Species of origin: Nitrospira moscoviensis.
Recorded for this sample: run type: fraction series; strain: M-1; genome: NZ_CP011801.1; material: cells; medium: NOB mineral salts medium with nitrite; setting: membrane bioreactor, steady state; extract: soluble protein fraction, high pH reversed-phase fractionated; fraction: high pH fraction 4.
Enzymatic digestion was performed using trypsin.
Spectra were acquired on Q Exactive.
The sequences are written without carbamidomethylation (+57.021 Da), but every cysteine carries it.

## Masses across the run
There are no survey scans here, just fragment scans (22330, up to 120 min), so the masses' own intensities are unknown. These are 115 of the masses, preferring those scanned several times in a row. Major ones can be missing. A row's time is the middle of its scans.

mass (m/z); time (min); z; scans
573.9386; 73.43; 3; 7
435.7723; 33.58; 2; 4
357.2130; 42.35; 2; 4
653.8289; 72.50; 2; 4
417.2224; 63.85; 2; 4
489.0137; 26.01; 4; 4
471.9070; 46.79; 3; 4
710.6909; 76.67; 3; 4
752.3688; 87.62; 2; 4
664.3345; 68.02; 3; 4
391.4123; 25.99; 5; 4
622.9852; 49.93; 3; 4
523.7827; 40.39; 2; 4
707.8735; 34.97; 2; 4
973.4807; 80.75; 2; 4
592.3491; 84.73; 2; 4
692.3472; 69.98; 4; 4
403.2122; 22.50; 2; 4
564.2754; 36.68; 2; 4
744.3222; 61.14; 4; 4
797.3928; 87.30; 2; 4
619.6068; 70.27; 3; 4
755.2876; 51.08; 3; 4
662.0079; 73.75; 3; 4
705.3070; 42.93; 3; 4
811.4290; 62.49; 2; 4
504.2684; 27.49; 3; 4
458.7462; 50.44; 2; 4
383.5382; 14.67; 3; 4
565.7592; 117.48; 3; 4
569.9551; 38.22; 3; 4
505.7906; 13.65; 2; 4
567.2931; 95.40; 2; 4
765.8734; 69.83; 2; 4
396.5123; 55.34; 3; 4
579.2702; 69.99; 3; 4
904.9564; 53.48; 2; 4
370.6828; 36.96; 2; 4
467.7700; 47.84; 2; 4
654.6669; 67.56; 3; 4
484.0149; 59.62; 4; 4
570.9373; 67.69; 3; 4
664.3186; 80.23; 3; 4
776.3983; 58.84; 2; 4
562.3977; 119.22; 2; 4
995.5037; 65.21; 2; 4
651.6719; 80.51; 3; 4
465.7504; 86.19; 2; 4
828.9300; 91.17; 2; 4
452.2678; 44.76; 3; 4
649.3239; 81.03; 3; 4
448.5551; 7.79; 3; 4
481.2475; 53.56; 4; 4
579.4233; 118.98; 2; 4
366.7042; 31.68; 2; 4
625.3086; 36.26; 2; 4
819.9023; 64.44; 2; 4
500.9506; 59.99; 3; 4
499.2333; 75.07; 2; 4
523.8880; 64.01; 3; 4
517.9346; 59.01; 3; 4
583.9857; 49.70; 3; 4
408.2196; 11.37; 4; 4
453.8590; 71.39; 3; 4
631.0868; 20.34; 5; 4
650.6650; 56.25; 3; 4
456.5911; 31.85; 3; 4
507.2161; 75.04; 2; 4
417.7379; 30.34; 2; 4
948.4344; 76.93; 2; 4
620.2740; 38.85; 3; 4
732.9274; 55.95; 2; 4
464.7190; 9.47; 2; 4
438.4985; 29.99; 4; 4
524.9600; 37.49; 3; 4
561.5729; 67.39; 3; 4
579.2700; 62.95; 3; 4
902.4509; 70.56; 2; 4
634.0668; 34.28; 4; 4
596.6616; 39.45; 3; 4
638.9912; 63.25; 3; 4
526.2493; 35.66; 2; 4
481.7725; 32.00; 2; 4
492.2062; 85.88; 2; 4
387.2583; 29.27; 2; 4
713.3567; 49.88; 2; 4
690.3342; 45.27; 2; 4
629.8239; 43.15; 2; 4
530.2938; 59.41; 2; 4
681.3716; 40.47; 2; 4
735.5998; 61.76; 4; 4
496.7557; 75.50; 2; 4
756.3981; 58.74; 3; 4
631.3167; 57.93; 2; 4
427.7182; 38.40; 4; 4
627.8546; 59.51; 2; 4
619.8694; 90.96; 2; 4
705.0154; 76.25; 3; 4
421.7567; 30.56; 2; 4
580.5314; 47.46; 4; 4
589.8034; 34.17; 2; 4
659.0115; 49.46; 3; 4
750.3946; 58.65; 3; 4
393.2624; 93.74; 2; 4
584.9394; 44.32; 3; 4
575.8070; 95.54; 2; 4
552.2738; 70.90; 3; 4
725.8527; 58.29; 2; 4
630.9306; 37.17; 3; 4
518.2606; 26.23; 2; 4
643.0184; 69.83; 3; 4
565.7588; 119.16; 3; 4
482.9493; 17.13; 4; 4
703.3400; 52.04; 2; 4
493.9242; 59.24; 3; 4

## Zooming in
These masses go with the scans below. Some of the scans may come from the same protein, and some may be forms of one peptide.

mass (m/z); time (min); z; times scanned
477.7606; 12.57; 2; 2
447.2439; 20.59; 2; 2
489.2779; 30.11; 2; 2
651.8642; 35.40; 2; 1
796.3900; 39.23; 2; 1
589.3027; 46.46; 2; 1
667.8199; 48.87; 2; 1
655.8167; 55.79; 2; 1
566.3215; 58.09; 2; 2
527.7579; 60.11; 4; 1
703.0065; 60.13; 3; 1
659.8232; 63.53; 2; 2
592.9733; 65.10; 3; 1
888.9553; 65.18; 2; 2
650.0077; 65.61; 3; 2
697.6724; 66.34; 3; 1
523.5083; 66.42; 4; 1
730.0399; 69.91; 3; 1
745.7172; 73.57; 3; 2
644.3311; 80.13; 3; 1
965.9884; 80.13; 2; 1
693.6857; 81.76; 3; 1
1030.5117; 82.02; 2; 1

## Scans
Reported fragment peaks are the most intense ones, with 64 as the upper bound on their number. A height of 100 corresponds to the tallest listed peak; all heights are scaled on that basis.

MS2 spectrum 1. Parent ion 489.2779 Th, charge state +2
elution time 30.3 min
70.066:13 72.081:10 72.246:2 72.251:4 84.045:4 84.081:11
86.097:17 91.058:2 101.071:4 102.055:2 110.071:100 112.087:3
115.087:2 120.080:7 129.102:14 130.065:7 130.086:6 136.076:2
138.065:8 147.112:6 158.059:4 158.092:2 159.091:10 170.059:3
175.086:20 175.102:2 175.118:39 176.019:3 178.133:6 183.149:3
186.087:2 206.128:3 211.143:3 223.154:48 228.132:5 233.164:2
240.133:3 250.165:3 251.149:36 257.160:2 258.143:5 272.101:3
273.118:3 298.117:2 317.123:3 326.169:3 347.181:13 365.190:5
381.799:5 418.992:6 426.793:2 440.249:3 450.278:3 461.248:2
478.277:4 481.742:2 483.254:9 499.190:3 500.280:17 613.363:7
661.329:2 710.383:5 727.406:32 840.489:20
Identified fragments: 175.118 y1 +R, 500.280 y4 +PID, 613.363 y5 +I, 727.406 y6 +N, 840.489 y7 +L, 251.149 b2 +HL, 365.190 b3 +N, 478.277 b4 +I, 158.092 y1-NH3, 273.118 y2-NH3, 483.254 y4-NH3, 710.383 y6-NH3, 347.181 b3-H2O, 461.248 b4-NH3, 223.154 a2, 450.278 a4, 183.149 int IP-CO, 211.143 int IP, 228.132 int LN, 326.169 int PID, 70.066 P immonium, 86.097 L/I immonium, 110.071 H immonium, 112.087 R-NH3 immonium
ID: HLNIPIDR
ID confidence: 0.99
Protein: Glutamate dehydrogenase (gdhA, A0A0K2G876)

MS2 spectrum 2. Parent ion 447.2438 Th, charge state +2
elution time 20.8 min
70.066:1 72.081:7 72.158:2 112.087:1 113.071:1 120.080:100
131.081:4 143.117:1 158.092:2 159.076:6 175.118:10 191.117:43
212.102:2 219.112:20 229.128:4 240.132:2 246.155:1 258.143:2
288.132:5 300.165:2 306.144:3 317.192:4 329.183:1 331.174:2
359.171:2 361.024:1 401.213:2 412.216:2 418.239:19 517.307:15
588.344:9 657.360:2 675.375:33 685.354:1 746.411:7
Identified fragments: 175.118 y1 +R, 246.155 y2 +A, 317.192 y3 +A, 418.239 y4 +T, 517.307 y5 +V, 588.344 y6 +A, 675.375 y7 +S, 746.411 y8 +A, 219.112 b2 +FA, 306.144 b3 +S, 158.092 y1-NH3, 229.128 y2-NH3, 300.165 y3-NH3, 401.213 y4-NH3, 657.360 y7-H2O, 329.183 y7-H2O++, 288.132 b3-H2O, 359.171 b4-H2O, 191.117 a2, 131.081 int AS-CO, 159.076 int AS, 240.132 int SAV-H2O, 258.143 int SAV, 72.081 V immonium, 112.087 R-NH3 immonium, 120.080 F immonium
ID: FASAVTAAR
ID confidence: 0.99
Protein: YokE-like PH domain-containing protein (NITMOv2_0928, A0A0K2G9U2)

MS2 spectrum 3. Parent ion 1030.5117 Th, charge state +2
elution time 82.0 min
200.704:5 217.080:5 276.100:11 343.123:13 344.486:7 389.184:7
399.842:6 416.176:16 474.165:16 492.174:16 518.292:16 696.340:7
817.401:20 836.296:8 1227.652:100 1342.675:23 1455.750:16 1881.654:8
Identified fragments: 518.292 y4, 817.401 y7 +SPD, 1227.652 y11, 1342.675 y12 +D, 1455.750 y13 +L, 217.080 b2 +SE, 492.174 b5 +SGM, 343.123 b4-H2O, 474.165 b5-H2O, 276.100 int SGM, 389.184 int SGMI
ID: SESGMILDPVTISPDETIR
ID confidence: 0.90
Protein: Inosine-5'-monophosphate dehydrogenase (guaB, A0A0K2G9X3)

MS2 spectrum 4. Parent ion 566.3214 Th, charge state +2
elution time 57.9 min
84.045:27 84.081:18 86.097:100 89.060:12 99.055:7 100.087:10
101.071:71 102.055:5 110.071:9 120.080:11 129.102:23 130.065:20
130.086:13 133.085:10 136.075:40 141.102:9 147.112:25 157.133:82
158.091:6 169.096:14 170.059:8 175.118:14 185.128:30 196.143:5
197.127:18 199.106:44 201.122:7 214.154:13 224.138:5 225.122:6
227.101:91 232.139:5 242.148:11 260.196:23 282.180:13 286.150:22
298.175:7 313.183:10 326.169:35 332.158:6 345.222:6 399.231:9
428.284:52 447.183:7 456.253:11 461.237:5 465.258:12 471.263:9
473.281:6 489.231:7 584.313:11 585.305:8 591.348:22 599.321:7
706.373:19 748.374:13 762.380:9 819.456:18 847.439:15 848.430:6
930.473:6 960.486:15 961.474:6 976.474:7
Identified fragments: 147.112 y1 +K, 260.196 y2 +L, 428.284 y4 +PA, 591.348 y5 +Y, 706.373 y6 +D, 819.456 y7 +I, 185.128 b2 +AL, 313.183 b3 +Q, 129.102 y1-H2O, 130.086 y1-NH3, 465.258 y8-H2O++, 157.133 a2, 282.180 int PAL, 332.158 int YPA, 447.183 int DYPA, 489.231 int IDYP, 84.045 Q-NH3 immonium, 84.081 K-NH3 immonium, 86.097 L/I immonium, 101.071 Q immonium, 136.075 Y immonium
ID: ALQIDYPALK
ID confidence: 0.99
Protein: YokE-like PH domain-containing protein (NITMOv2_0928, A0A0K2G9U2)

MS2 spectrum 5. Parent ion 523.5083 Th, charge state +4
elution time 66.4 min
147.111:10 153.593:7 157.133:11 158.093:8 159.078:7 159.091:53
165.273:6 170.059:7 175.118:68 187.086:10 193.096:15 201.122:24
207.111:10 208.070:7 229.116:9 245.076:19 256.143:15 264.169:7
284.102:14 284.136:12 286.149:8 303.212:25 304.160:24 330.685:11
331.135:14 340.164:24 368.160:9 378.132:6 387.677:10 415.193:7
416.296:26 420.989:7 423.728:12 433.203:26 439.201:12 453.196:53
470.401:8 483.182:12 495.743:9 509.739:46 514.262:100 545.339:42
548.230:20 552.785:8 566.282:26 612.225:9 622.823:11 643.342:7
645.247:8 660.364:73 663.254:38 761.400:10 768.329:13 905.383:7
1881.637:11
Identified fragments: 175.118 y1 +R, 304.160 y2 +E, 433.203 y3 +E, 548.230 y4 +D, 663.254 y5 +D, 768.329 b7, 905.383 b8 +H, 453.196 b8++, 509.739 b9++ +L, 340.164 b9+++, 566.282 b10++ +L, 622.823 b11++ +L, 158.093 y1-NH3, 286.149 y2-H2O, 415.193 y3-H2O, 645.247 y5-H2O
ID: LMHGEEAHLLLALDDEER
ID confidence: 0.99
Protein: YokE-like PH domain-containing protein (NITMOv2_0928, A0A0K2G9U2)

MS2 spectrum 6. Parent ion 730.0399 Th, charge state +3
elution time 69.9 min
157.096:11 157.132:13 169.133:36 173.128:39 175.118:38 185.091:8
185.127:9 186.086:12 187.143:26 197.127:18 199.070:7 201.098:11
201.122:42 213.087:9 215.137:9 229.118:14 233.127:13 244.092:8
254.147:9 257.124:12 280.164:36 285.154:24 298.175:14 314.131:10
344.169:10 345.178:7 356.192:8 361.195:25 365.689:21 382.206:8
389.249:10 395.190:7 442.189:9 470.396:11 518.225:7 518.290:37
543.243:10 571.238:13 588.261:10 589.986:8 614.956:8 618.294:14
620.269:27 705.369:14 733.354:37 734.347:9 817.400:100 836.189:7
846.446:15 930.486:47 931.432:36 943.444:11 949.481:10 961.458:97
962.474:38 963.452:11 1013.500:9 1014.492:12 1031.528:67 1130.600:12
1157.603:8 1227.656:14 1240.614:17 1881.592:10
Against scan 3, this peptide measures about 128.09 Da heavier. The peaks in common include that scan's y4, y7 and y11. Shifted by that mass: that scan's b2 to 345.178 (b3 here), b5 to 620.269 (b6 here).
Identified fragments: 175.118 y1 +R, 389.249 y3 +TI, 518.290 y4 +E, 365.689 y6++ +PD, 817.400 y7 +S, 930.486 y8 +I, 1031.528 y9 +T, 1130.600 y10 +V, 1227.656 y11 +P, 345.178 b3 +KSE, 620.269 b6 +SGM, 733.354 b7 +I, 846.446 b8 +L, 961.458 b9 +D, 1014.492 y9-NH3, 943.444 b9-H2O, 1240.614 b12-H2O, 157.096 int SP-CO, 169.133 int PV-CO, 173.128 int VT-CO, 185.091 int SP, 187.143 int TI-CO, 197.127 int PV, 201.122 int VT, 213.087 int DP, 215.137 int TI, 229.118 int LD, 280.164 int PVT-H2O, 298.175 int PVT
ID: KSESGMILDPVTISPDETIR
ID confidence: 0.99
Protein: Inosine-5'-monophosphate dehydrogenase (guaB, A0A0K2G9X3)

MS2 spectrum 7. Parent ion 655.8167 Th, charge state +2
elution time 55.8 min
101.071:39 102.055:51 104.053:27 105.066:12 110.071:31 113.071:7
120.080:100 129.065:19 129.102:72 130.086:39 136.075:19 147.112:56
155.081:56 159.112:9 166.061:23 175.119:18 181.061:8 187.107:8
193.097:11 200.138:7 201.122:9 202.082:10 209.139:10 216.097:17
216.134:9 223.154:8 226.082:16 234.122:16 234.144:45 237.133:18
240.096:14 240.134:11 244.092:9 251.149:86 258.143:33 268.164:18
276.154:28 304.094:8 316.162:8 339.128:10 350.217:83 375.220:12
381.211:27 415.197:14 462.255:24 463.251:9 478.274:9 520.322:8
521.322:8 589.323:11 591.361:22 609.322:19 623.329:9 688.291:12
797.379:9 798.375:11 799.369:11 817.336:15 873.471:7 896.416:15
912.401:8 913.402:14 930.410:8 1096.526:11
Identified fragments: 147.112 y1 +K, 234.144 y2 +S, 381.211 y3 +F, 623.329 y5 +EI, 155.081 b2 +PG, 268.164 b3 +L, 415.197 b4 +M[Oxidation], 688.291 b7 +SAD, 817.336 b8 +E, 930.410 b9 +I, 129.102 y1-H2O, 130.086 y1-NH3, 216.134 y2-H2O, 912.401 b9-H2O, 102.055 E immonium, 104.053 M immonium, 120.080 F immonium
ID: PGLM[Oxidation]SADEIFSK
ID confidence: 0.99
Protein: YokE-like PH domain-containing protein (NITMOv2_0928, A0A0K2G9U2)

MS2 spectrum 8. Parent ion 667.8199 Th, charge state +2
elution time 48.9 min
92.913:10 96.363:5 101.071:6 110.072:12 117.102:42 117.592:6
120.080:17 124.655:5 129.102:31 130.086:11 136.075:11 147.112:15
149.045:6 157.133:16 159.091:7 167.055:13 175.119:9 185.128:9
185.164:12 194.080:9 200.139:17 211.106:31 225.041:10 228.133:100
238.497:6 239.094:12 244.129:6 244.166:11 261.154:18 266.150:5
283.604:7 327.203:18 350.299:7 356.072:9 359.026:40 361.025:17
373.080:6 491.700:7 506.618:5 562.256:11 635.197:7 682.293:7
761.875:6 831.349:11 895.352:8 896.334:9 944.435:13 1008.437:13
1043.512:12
Identified fragments: 147.112 y1 +K, 261.154 y2 +N, 562.256 y4 +WD, 895.352 y7 +DAM[Oxidation], 1008.437 y8 +I, 228.133 b2 +VQ, 327.203 b3 +V, 129.102 y1-H2O, 130.086 y1-NH3, 244.129 y2-NH3, 1043.512 y9-CH4SO, 211.106 b2-NH3, 200.139 a2, 101.071 Q immonium, 159.091 W immonium
ID: VQVIDAM[Oxidation]WDNK
ID confidence: 0.99
Protein: YokE-like PH domain-containing protein (NITMOv2_0928, A0A0K2G9U2)

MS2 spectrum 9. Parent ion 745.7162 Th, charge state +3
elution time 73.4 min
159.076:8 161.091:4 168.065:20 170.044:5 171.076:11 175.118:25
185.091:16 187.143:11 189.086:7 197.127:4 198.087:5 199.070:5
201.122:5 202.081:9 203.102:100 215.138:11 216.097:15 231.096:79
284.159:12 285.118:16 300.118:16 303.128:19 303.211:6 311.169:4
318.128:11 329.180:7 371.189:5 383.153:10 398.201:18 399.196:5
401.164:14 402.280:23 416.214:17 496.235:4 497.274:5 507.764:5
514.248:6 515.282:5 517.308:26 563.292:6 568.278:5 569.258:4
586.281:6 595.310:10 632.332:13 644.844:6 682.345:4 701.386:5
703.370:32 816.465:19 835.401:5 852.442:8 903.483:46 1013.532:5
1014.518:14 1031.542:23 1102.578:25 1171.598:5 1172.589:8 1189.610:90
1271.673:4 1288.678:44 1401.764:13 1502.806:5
Identified fragments: 175.118 y1 +R, 303.211 y2 +K, 402.280 y3 +V, 517.308 y4 +D, 632.332 y5 +D, 703.370 y6 +A, 903.483 y8 +SL, 1031.542 y9 +Q, 1102.578 y10 +A, 1189.610 y11 +S, 595.310 y11++, 1288.678 y12 +V, 644.844 y12++, 1401.764 y13 +L, 701.386 y13++, 1502.806 y14 +T, 852.442 y16++ +SN, 231.096 b2 +TE, 318.128 b3 +S, 1013.532 y9-H2O, 1014.518 y9-NH3, 507.764 y9-NH3++, 1171.598 y11-H2O, 1172.589 y11-NH3, 300.118 b3-H2O, 401.164 b4-H2O, 514.248 b5-H2O, 203.102 a2, 159.076 int SA, 161.091 int ST-CO, 171.076 int ST-H2O, 187.143 int TL-CO, 189.086 int ST, 197.127 int TL-H2O, 198.087 int NT-H2O, 201.122 int LS, 202.081 int SN, 215.138 int TL, 216.097 int NT, 285.118 int SNT-H2O, 303.128 int SNT, 311.169 int NTL-H2O, 329.180 int NTL, 416.214 int TLSN
ID: TESTLSNTLVSAQSLADDVKR
ID confidence: 0.99
Protein: Putative Cell division protein DivIVA (NITMOv2_0633, A0A0K2G888)

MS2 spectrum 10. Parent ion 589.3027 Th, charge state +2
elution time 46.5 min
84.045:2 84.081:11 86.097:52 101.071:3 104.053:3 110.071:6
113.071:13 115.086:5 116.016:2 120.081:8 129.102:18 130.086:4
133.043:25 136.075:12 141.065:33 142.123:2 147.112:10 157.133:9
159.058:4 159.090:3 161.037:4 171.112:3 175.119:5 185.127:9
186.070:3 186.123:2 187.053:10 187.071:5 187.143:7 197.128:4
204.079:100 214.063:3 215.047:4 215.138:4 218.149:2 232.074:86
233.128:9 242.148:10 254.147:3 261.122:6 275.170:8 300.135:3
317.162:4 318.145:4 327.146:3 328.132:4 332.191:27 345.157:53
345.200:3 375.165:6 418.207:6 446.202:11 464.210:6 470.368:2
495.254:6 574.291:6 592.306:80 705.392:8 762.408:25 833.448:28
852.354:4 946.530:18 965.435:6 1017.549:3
Identified fragments: 147.112 y1 +K, 218.149 y2 +A, 275.170 y3 +G, 332.191 y4 +G, 495.254 y5 +Y, 592.306 y6 +P, 705.392 y7 +L, 762.408 y8 +G, 833.448 y9 +A, 946.530 y10 +L, 232.074 b2 +CA, 345.157 b3 +L, 129.102 y1-H2O, 130.086 y1-NH3, 214.063 b2-H2O, 327.146 b3-H2O, 133.043 a1, 204.079 a2, 317.162 a3, 157.133 int AL-CO, 171.112 int GL, 185.127 int AL, 233.128 int PY-CO, 242.148 int LAG, 261.122 int PY, 318.145 int PYG, 375.165 int PYGG, 446.202 int PYGGA, 84.081 K-NH3 immonium, 86.097 L/I immonium, 136.075 Y immonium
ID: CALAGLPYGGAK
ID confidence: 0.99
Protein: Glutamate dehydrogenase (gdhA, A0A0K2G876)

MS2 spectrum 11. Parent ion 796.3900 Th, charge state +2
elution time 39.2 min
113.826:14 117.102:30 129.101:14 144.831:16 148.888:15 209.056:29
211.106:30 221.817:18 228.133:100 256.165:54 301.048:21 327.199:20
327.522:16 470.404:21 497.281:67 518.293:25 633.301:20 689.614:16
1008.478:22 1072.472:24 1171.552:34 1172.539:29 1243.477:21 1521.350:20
Compared with scan 8, the neutral mass is about 257.14 Da heavier. Shared peaks include scan 8's b2 and b3. Shifted by that mass: that scan's y2 to 518.293 (y4 here).
Identified fragments: 518.293 y4, 633.301 y10++, 228.133 b2 +VQ, 327.199 b3 +V, 129.101 y1-H2O, 211.106 b2-NH3
ID: VQVIDAM[Oxidation]WDNKEK
ID confidence: 0.90
Protein: YokE-like PH domain-containing protein (NITMOv2_0928, A0A0K2G9U2)

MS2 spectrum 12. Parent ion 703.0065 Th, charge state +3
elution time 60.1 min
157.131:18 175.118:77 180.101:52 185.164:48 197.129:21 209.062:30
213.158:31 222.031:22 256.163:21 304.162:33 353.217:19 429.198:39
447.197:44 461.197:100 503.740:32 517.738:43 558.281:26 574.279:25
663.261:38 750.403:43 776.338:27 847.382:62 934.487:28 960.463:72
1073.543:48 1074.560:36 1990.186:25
Relative to scan 5, this peptide measures about 15.99 Da heavier. Recurring here: that scan's y1, y2 and y5. Moved by the same mass, divided by the ion's charge: that scan's b8++ to 461.197, b9++ to 517.738, b10++ to 574.279.
Identified fragments: 175.118 y1 +R, 304.162 y2 +E, 663.261 y5 +DDE, 776.338 y6 +L, 847.382 y7 +A, 960.463 y8 +L, 1073.543 y9 +L, 461.197 b8++, 517.738 b9++ +L, 574.279 b10++ +L, 197.129 b2-CH4SO
ID: LM[Oxidation]HGEEAHLLLALDDEER
ID confidence: 0.90
Protein: YokE-like PH domain-containing protein (NITMOv2_0928, A0A0K2G9U2)

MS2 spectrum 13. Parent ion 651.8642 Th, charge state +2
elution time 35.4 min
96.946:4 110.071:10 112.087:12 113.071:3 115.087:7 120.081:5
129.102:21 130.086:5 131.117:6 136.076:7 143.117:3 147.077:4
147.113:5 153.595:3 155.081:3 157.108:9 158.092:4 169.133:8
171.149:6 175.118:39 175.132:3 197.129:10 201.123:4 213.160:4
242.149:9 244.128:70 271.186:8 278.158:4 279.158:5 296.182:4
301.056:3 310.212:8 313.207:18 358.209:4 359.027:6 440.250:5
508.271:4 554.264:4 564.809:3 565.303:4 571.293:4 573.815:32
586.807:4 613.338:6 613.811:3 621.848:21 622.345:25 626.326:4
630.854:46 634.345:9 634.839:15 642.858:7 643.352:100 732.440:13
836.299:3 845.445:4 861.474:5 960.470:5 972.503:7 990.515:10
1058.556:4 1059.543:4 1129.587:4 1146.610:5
Identified fragments: 175.118 y1 +R, 732.440 y6, 861.474 y7 +E, 990.515 y8 +E, 1146.610 y9 +R, 573.815 y9++, 313.207 b2 +RR, 571.293 b4 +EE, 508.271 b8++, 564.809 b9++ +L, 157.108 y1-H2O, 158.092 y1-NH3, 358.209 y3-NH3, 972.503 y8-H2O, 1129.587 y9-NH3, 565.303 y9-NH3++, 296.182 b2-NH3, 554.264 b4-NH3, 642.858 prec-H2O++, 643.352 prec-NH3++, 201.123 int LS, 112.087 R-NH3 immonium, 120.081 F immonium
ID: RREEPFLSLR
ID confidence: 0.99
Protein: YokE-like PH domain-containing protein (NITMOv2_0928, A0A0K2G9U2)

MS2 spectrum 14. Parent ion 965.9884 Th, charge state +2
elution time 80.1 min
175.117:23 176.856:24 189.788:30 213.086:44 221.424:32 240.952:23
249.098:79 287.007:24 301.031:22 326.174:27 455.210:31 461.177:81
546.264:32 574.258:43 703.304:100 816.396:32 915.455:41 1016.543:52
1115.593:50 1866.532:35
Identified fragments: 1016.543 y11, 1115.593 y12 +V, 249.098 b2 +[Gln->pyro-Glu]-QH, 461.177 b4 +PD, 574.258 b5 +L, 703.304 b6 +E, 816.396 b7 +L, 915.455 b8 +V, 546.264 a5, 213.086 int PD, 455.210 int PDLE
ID: [Gln->pyro-Glu]-QHPDLELVAGNIATAEAAK
ID confidence: 0.90
Protein: Inosine-5'-monophosphate dehydrogenase (guaB, A0A0K2G9X3)

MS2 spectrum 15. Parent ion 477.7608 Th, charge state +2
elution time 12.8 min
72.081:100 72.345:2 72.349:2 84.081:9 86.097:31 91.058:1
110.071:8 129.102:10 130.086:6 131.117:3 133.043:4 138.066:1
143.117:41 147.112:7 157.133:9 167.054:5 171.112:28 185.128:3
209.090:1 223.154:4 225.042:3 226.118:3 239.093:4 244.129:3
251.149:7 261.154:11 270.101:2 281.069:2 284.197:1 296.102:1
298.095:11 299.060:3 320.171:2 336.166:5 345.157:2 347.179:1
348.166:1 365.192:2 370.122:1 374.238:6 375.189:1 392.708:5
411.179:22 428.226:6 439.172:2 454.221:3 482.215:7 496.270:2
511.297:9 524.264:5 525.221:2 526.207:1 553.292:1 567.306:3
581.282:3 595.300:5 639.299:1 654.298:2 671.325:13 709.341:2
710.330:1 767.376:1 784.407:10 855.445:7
Identified fragments: 147.112 y1 +K, 261.154 y2 +N, 374.238 y3 +I, 511.297 y4 +H, 671.325 y5 +C, 336.166 y5++, 784.407 y6 +L, 392.708 y6++, 855.445 y7 +A, 428.226 y7++, 171.112 b2 +VA, 284.197 b3 +L, 581.282 b5 +CH, 129.102 y1-H2O, 130.086 y1-NH3, 244.129 y2-NH3, 654.298 y5-NH3, 767.376 y6-NH3, 143.117 a2, 553.292 a5, 157.133 int AL-CO, 185.128 int AL, 223.154 int HI-CO, 251.149 int HI, 270.101 int CH-CO, 298.095 int CH, 345.157 int ALC, 365.192 int HIN, 411.179 int LCH, 482.215 int ALCH, 524.264 int LCHI, 525.221 int CHIN, 72.081 V immonium, 84.081 K-NH3 immonium, 86.097 L/I immonium, 110.071 H immonium, 133.043 C(cam) immonium
ID: VALCHINK
ID confidence: 0.99
Protein: YokE-like PH domain-containing protein (NITMOv2_0928, A0A0K2G9U2)

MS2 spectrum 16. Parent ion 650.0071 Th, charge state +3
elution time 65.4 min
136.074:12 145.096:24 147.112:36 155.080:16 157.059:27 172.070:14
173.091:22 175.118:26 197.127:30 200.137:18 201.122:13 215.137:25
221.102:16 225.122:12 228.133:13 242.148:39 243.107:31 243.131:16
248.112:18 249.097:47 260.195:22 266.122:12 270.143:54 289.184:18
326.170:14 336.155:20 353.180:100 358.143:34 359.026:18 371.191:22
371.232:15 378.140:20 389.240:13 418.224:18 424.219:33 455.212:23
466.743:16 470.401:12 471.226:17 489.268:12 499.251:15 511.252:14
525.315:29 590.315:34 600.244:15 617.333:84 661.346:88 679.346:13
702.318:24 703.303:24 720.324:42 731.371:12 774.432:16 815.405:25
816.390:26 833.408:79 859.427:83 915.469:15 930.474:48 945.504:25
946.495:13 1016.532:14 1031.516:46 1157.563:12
Identified fragments: 147.112 y1 +K, 289.184 y3 +AA, 145.096 y3++, 418.224 y4 +E, 489.268 y5 +A, 590.315 y6 +T, 661.346 y7 +A, 774.432 y8 +I, 945.504 y10 +GN, 1016.532 y11 +A, 266.122 b2 +QH, 720.324 b6, 833.408 b7 +L, 466.743 b8++ +V, 200.137 y2-H2O, 201.122 y2-NH3, 248.112 b2-H2O, 249.097 b2-NH3, 702.318 b6-H2O, 703.303 b6-NH3, 815.405 b7-H2O, 816.390 b7-NH3, 1157.563 b11-NH3, 228.133 int VAG, 243.107 int AGN, 326.170 int PDL, 455.212 int PDLE
ID: QHPDLELVAGNIATAEAAK
ID confidence: 0.99
Protein: Inosine-5'-monophosphate dehydrogenase (guaB, A0A0K2G9X3)

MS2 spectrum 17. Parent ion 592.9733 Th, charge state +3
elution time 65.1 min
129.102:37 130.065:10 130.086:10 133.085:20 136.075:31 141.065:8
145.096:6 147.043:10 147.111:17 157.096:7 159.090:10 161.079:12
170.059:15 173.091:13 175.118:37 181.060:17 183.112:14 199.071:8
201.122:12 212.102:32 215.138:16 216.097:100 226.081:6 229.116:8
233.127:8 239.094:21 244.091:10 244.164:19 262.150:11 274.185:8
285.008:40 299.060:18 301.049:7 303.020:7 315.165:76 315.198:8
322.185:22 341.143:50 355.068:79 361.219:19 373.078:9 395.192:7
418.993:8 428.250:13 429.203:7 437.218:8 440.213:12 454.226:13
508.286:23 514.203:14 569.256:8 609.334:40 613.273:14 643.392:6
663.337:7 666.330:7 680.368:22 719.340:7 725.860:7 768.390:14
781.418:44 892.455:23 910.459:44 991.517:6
Identified fragments: 175.118 y1 +R, 262.150 y2 +S, 361.219 y3 +V, 508.286 y4 +F, 609.334 y5 +T, 680.368 y6 +A, 781.418 y7 +T, 910.459 y8 +E, 216.097 b2 +SQ, 315.165 b3 +V, 428.250 b4 +L, 768.390 b7 +PNE, 892.455 y8-H2O, 991.517 y9-H2O, 666.330 y12-H2O++, 199.071 b2-NH3, 145.096 int TA-CO, 173.091 int TA, 201.122 int EV-CO, 212.102 int PN, 226.081 int NE-H2O, 229.116 int EV, 244.091 int NE, 341.143 int PNE, 440.213 int PNEV, 454.226 int LPNE, 569.256 int PNEVE
ID: SQVLPNEVETATFVSR
ID confidence: 0.99
Protein: Inosine-5'-monophosphate dehydrogenase (guaB, A0A0K2G9X3)

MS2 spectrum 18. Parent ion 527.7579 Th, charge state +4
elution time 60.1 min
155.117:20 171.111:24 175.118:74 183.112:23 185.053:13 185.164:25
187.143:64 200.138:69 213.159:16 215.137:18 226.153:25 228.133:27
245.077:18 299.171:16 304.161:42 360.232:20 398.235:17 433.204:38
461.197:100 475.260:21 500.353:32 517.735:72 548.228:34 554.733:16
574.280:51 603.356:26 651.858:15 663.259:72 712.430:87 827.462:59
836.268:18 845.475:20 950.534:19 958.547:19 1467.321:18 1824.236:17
Identified fragments: 175.118 y1 +R, 304.161 y2 +E, 433.204 y3 +E, 548.228 y4 +D, 663.259 y5 +D, 461.197 b8++, 517.735 b9++ +L, 574.280 b10++ +L
ID: LM[Oxidation]HGEEAHLLLALDDEER selected as M+1
ID confidence: 0.85
Protein: YokE-like PH domain-containing protein (NITMOv2_0928, A0A0K2G9U2)

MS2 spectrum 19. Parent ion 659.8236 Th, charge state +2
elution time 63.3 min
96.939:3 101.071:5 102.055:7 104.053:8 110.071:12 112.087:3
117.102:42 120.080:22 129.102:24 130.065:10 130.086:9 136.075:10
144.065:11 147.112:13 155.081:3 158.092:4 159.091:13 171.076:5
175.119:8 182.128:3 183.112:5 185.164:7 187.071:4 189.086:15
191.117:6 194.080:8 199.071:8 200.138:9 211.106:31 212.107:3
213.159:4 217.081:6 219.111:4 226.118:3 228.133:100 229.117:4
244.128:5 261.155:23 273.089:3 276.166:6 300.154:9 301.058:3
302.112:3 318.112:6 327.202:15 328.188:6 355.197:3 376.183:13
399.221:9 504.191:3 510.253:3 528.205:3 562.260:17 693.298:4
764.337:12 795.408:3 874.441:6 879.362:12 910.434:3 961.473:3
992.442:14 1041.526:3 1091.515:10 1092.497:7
Against scan 8, the neutral mass is about 15.99 Da lighter. The peaks in common include scan 8's b2, b3, y1, y2 and y4. Moved by the same mass: that scan's y7 to 879.362, y8 to 992.442.
Identified fragments: 147.112 y1 +K, 261.155 y2 +N, 376.183 y3 +D, 562.260 y4 +W, 693.298 y5 +M, 764.337 y6 +A, 879.362 y7 +D, 992.442 y8 +I, 1091.515 y9 +V, 228.133 b2 +VQ, 327.202 b3 +V, 129.102 y1-H2O, 130.086 y1-NH3, 244.128 y2-NH3, 211.106 b2-NH3, 200.138 a2, 185.164 int VI-CO, 187.071 int DA, 213.159 int VI, 229.117 int ID, 300.154 int IDA, 302.112 int WD, 318.112 int DAM, 328.188 int VID, 399.221 int VIDA, 504.191 int DAMW, 101.071 Q immonium, 104.053 M immonium, 159.091 W immonium
ID: VQVIDAMWDNK
ID confidence: 0.99
Protein: YokE-like PH domain-containing protein (NITMOv2_0928, A0A0K2G9U2)

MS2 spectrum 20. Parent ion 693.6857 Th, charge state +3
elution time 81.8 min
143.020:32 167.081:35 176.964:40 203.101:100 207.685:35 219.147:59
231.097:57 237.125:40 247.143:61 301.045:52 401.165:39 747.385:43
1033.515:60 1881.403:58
Against scan 9, this peptide measures about 156.09 Da lighter. The peaks in common include scan 9's b2. Shifted by that mass: scan 9's y8 to 747.385 (y7 here), y11 to 1033.515 (y10 here).
Identified fragments: 747.385 y7, 1033.515 y10 +SAQ, 231.097 b2 +TE, 401.165 b4-H2O, 203.101 a2
ID: TESTLSNTLVSAQSLADDVK
ID confidence: 0.60
Protein: Putative Cell division protein DivIVA (NITMOv2_0633, A0A0K2G888), if the peptide is right

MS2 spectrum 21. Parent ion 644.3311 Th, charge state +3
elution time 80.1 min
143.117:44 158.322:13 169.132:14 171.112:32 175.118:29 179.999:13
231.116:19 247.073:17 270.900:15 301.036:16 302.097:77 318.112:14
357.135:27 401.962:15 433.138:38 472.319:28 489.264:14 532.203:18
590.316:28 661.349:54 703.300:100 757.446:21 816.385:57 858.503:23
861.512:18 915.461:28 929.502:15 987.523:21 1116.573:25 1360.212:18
The same neutral mass as scan 14, at another charge and at about the same time. The peaks in common include that scan's b6, b7 and b8.
Identified fragments: 489.264 y5, 590.316 y6 +T, 661.349 y7 +A, 703.300 b6, 816.385 b7 +L, 915.461 b8 +V
ID: [Gln->pyro-Glu]-QHPDLELVAGNIATAEAAK
ID confidence: 0.90
Protein: Inosine-5'-monophosphate dehydrogenase (guaB, A0A0K2G9X3)

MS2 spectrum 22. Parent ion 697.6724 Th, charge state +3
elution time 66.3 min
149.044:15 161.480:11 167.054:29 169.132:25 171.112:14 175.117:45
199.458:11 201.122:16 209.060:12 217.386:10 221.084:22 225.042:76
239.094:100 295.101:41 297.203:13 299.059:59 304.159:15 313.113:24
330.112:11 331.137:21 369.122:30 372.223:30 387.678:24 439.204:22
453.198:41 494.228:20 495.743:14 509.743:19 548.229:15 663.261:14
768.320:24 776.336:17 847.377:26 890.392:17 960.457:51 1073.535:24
The same neutral mass as scan 5, at another charge and at about the same time. Shared peaks include scan 5's b7, b8++, b9++, y1, y2, y4 and y5.
Identified fragments: 175.117 y1 +R, 304.159 y2 +E, 548.229 y4 +DE, 663.261 y5 +D, 776.336 y6 +L, 847.377 y7 +A, 960.457 y8 +L, 1073.535 y9 +L, 439.204 b4, 768.320 b7 +EEA, 453.198 b8++ +H, 509.743 b9++ +L
ID: LMHGEEAHLLLALDDEER
ID confidence: 0.99
Protein: YokE-like PH domain-containing protein (NITMOv2_0928, A0A0K2G9U2)

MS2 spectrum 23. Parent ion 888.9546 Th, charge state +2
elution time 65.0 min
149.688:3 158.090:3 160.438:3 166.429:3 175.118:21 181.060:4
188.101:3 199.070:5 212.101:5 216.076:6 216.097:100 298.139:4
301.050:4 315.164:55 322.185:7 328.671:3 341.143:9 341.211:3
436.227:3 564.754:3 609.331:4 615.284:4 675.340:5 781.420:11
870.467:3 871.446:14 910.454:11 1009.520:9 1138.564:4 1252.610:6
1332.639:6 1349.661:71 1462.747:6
The same neutral mass as scan 17, at another charge and at about the same time. Recurring here: scan 17's b2, b3, y1, y5, y7 and y8.
Identified fragments: 175.118 y1 +R, 609.331 y5, 781.420 y7 +TA, 910.454 y8 +E, 1009.520 y9 +V, 1138.564 y10 +E, 1252.610 y11 +N, 1349.661 y12 +P, 675.340 y12++, 1462.747 y13 +L, 216.097 b2 +SQ, 315.164 b3 +V, 158.090 y1-NH3, 1332.639 y12-NH3, 199.070 b2-NH3, 298.139 b3-NH3, 188.101 a2, 212.101 int PN, 341.143 int PNE
ID: SQVLPNEVETATFVSR
ID confidence: 0.99
Protein: Inosine-5'-monophosphate dehydrogenase (guaB, A0A0K2G9X3)

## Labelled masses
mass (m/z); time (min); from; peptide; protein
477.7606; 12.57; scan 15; VALCHINK; YokE-like PH domain-containing protein (A0A0K2G9U2)
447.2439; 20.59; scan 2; FASAVTAAR; YokE-like PH domain-containing protein (A0A0K2G9U2)
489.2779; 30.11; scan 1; HLNIPIDR; gdhA
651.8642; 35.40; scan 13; RREEPFLSLR; YokE-like PH domain-containing protein (A0A0K2G9U2)
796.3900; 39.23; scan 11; VQVIDAM[Oxidation]WDNKEK; YokE-like PH domain-containing protein (A0A0K2G9U2)
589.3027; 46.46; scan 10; CALAGLPYGGAK; gdhA
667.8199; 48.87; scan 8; VQVIDAM[Oxidation]WDNK; YokE-like PH domain-containing protein (A0A0K2G9U2)
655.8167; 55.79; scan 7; PGLM[Oxidation]SADEIFSK; YokE-like PH domain-containing protein (A0A0K2G9U2)
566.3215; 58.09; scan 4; ALQIDYPALK; YokE-like PH domain-containing protein (A0A0K2G9U2)
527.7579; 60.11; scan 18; LM[Oxidation]HGEEAHLLLALDDEER selected as M+1; YokE-like PH domain-containing protein (A0A0K2G9U2)
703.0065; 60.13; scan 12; LM[Oxidation]HGEEAHLLLALDDEER; YokE-like PH domain-containing protein (A0A0K2G9U2)
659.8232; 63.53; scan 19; VQVIDAMWDNK; YokE-like PH domain-containing protein (A0A0K2G9U2)
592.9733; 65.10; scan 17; SQVLPNEVETATFVSR; guaB
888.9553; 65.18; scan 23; SQVLPNEVETATFVSR; guaB
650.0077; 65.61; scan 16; QHPDLELVAGNIATAEAAK; guaB
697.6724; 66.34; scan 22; LMHGEEAHLLLALDDEER; YokE-like PH domain-containing protein (A0A0K2G9U2)
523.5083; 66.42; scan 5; LMHGEEAHLLLALDDEER; YokE-like PH domain-containing protein (A0A0K2G9U2)
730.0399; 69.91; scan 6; KSESGMILDPVTISPDETIR; guaB
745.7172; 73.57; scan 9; TESTLSNTLVSAQSLADDVKR; Putative Cell division protein DivIVA (A0A0K2G888)
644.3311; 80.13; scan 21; [Gln->pyro-Glu]-QHPDLELVAGNIATAEAAK; guaB
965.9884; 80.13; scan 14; [Gln->pyro-Glu]-QHPDLELVAGNIATAEAAK; guaB
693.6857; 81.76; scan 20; TESTLSNTLVSAQSLADDVK (uncertain); Putative Cell division protein DivIVA (A0A0K2G888), if the peptide is right
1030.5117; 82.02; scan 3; SESGMILDPVTISPDETIR; guaB

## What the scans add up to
- Scans 1 and 10: 2 peptides of Glutamate dehydrogenase (gdhA, A0A0K2G876). These scans cover residues 96-107 and 205-212 of its 418 residues.
- Scans 2, 4, 5, 7, 8, 11, 12, 13, 15, 18, 19 and 22: 8 peptides of YokE-like PH domain-containing protein (NITMOv2_0928, A0A0K2G9U2). These scans cover residues 2-13, 28-37, 49-56, 102-142 and 148-156 of its 160 residues.
- Scans 3, 6, 14, 16, 17, 21 and 23: 4 peptides of Inosine-5'-monophosphate dehydrogenase (guaB, A0A0K2G9X3). These scans cover residues 22-37, 89-108 and 266-284 of its 488 residues.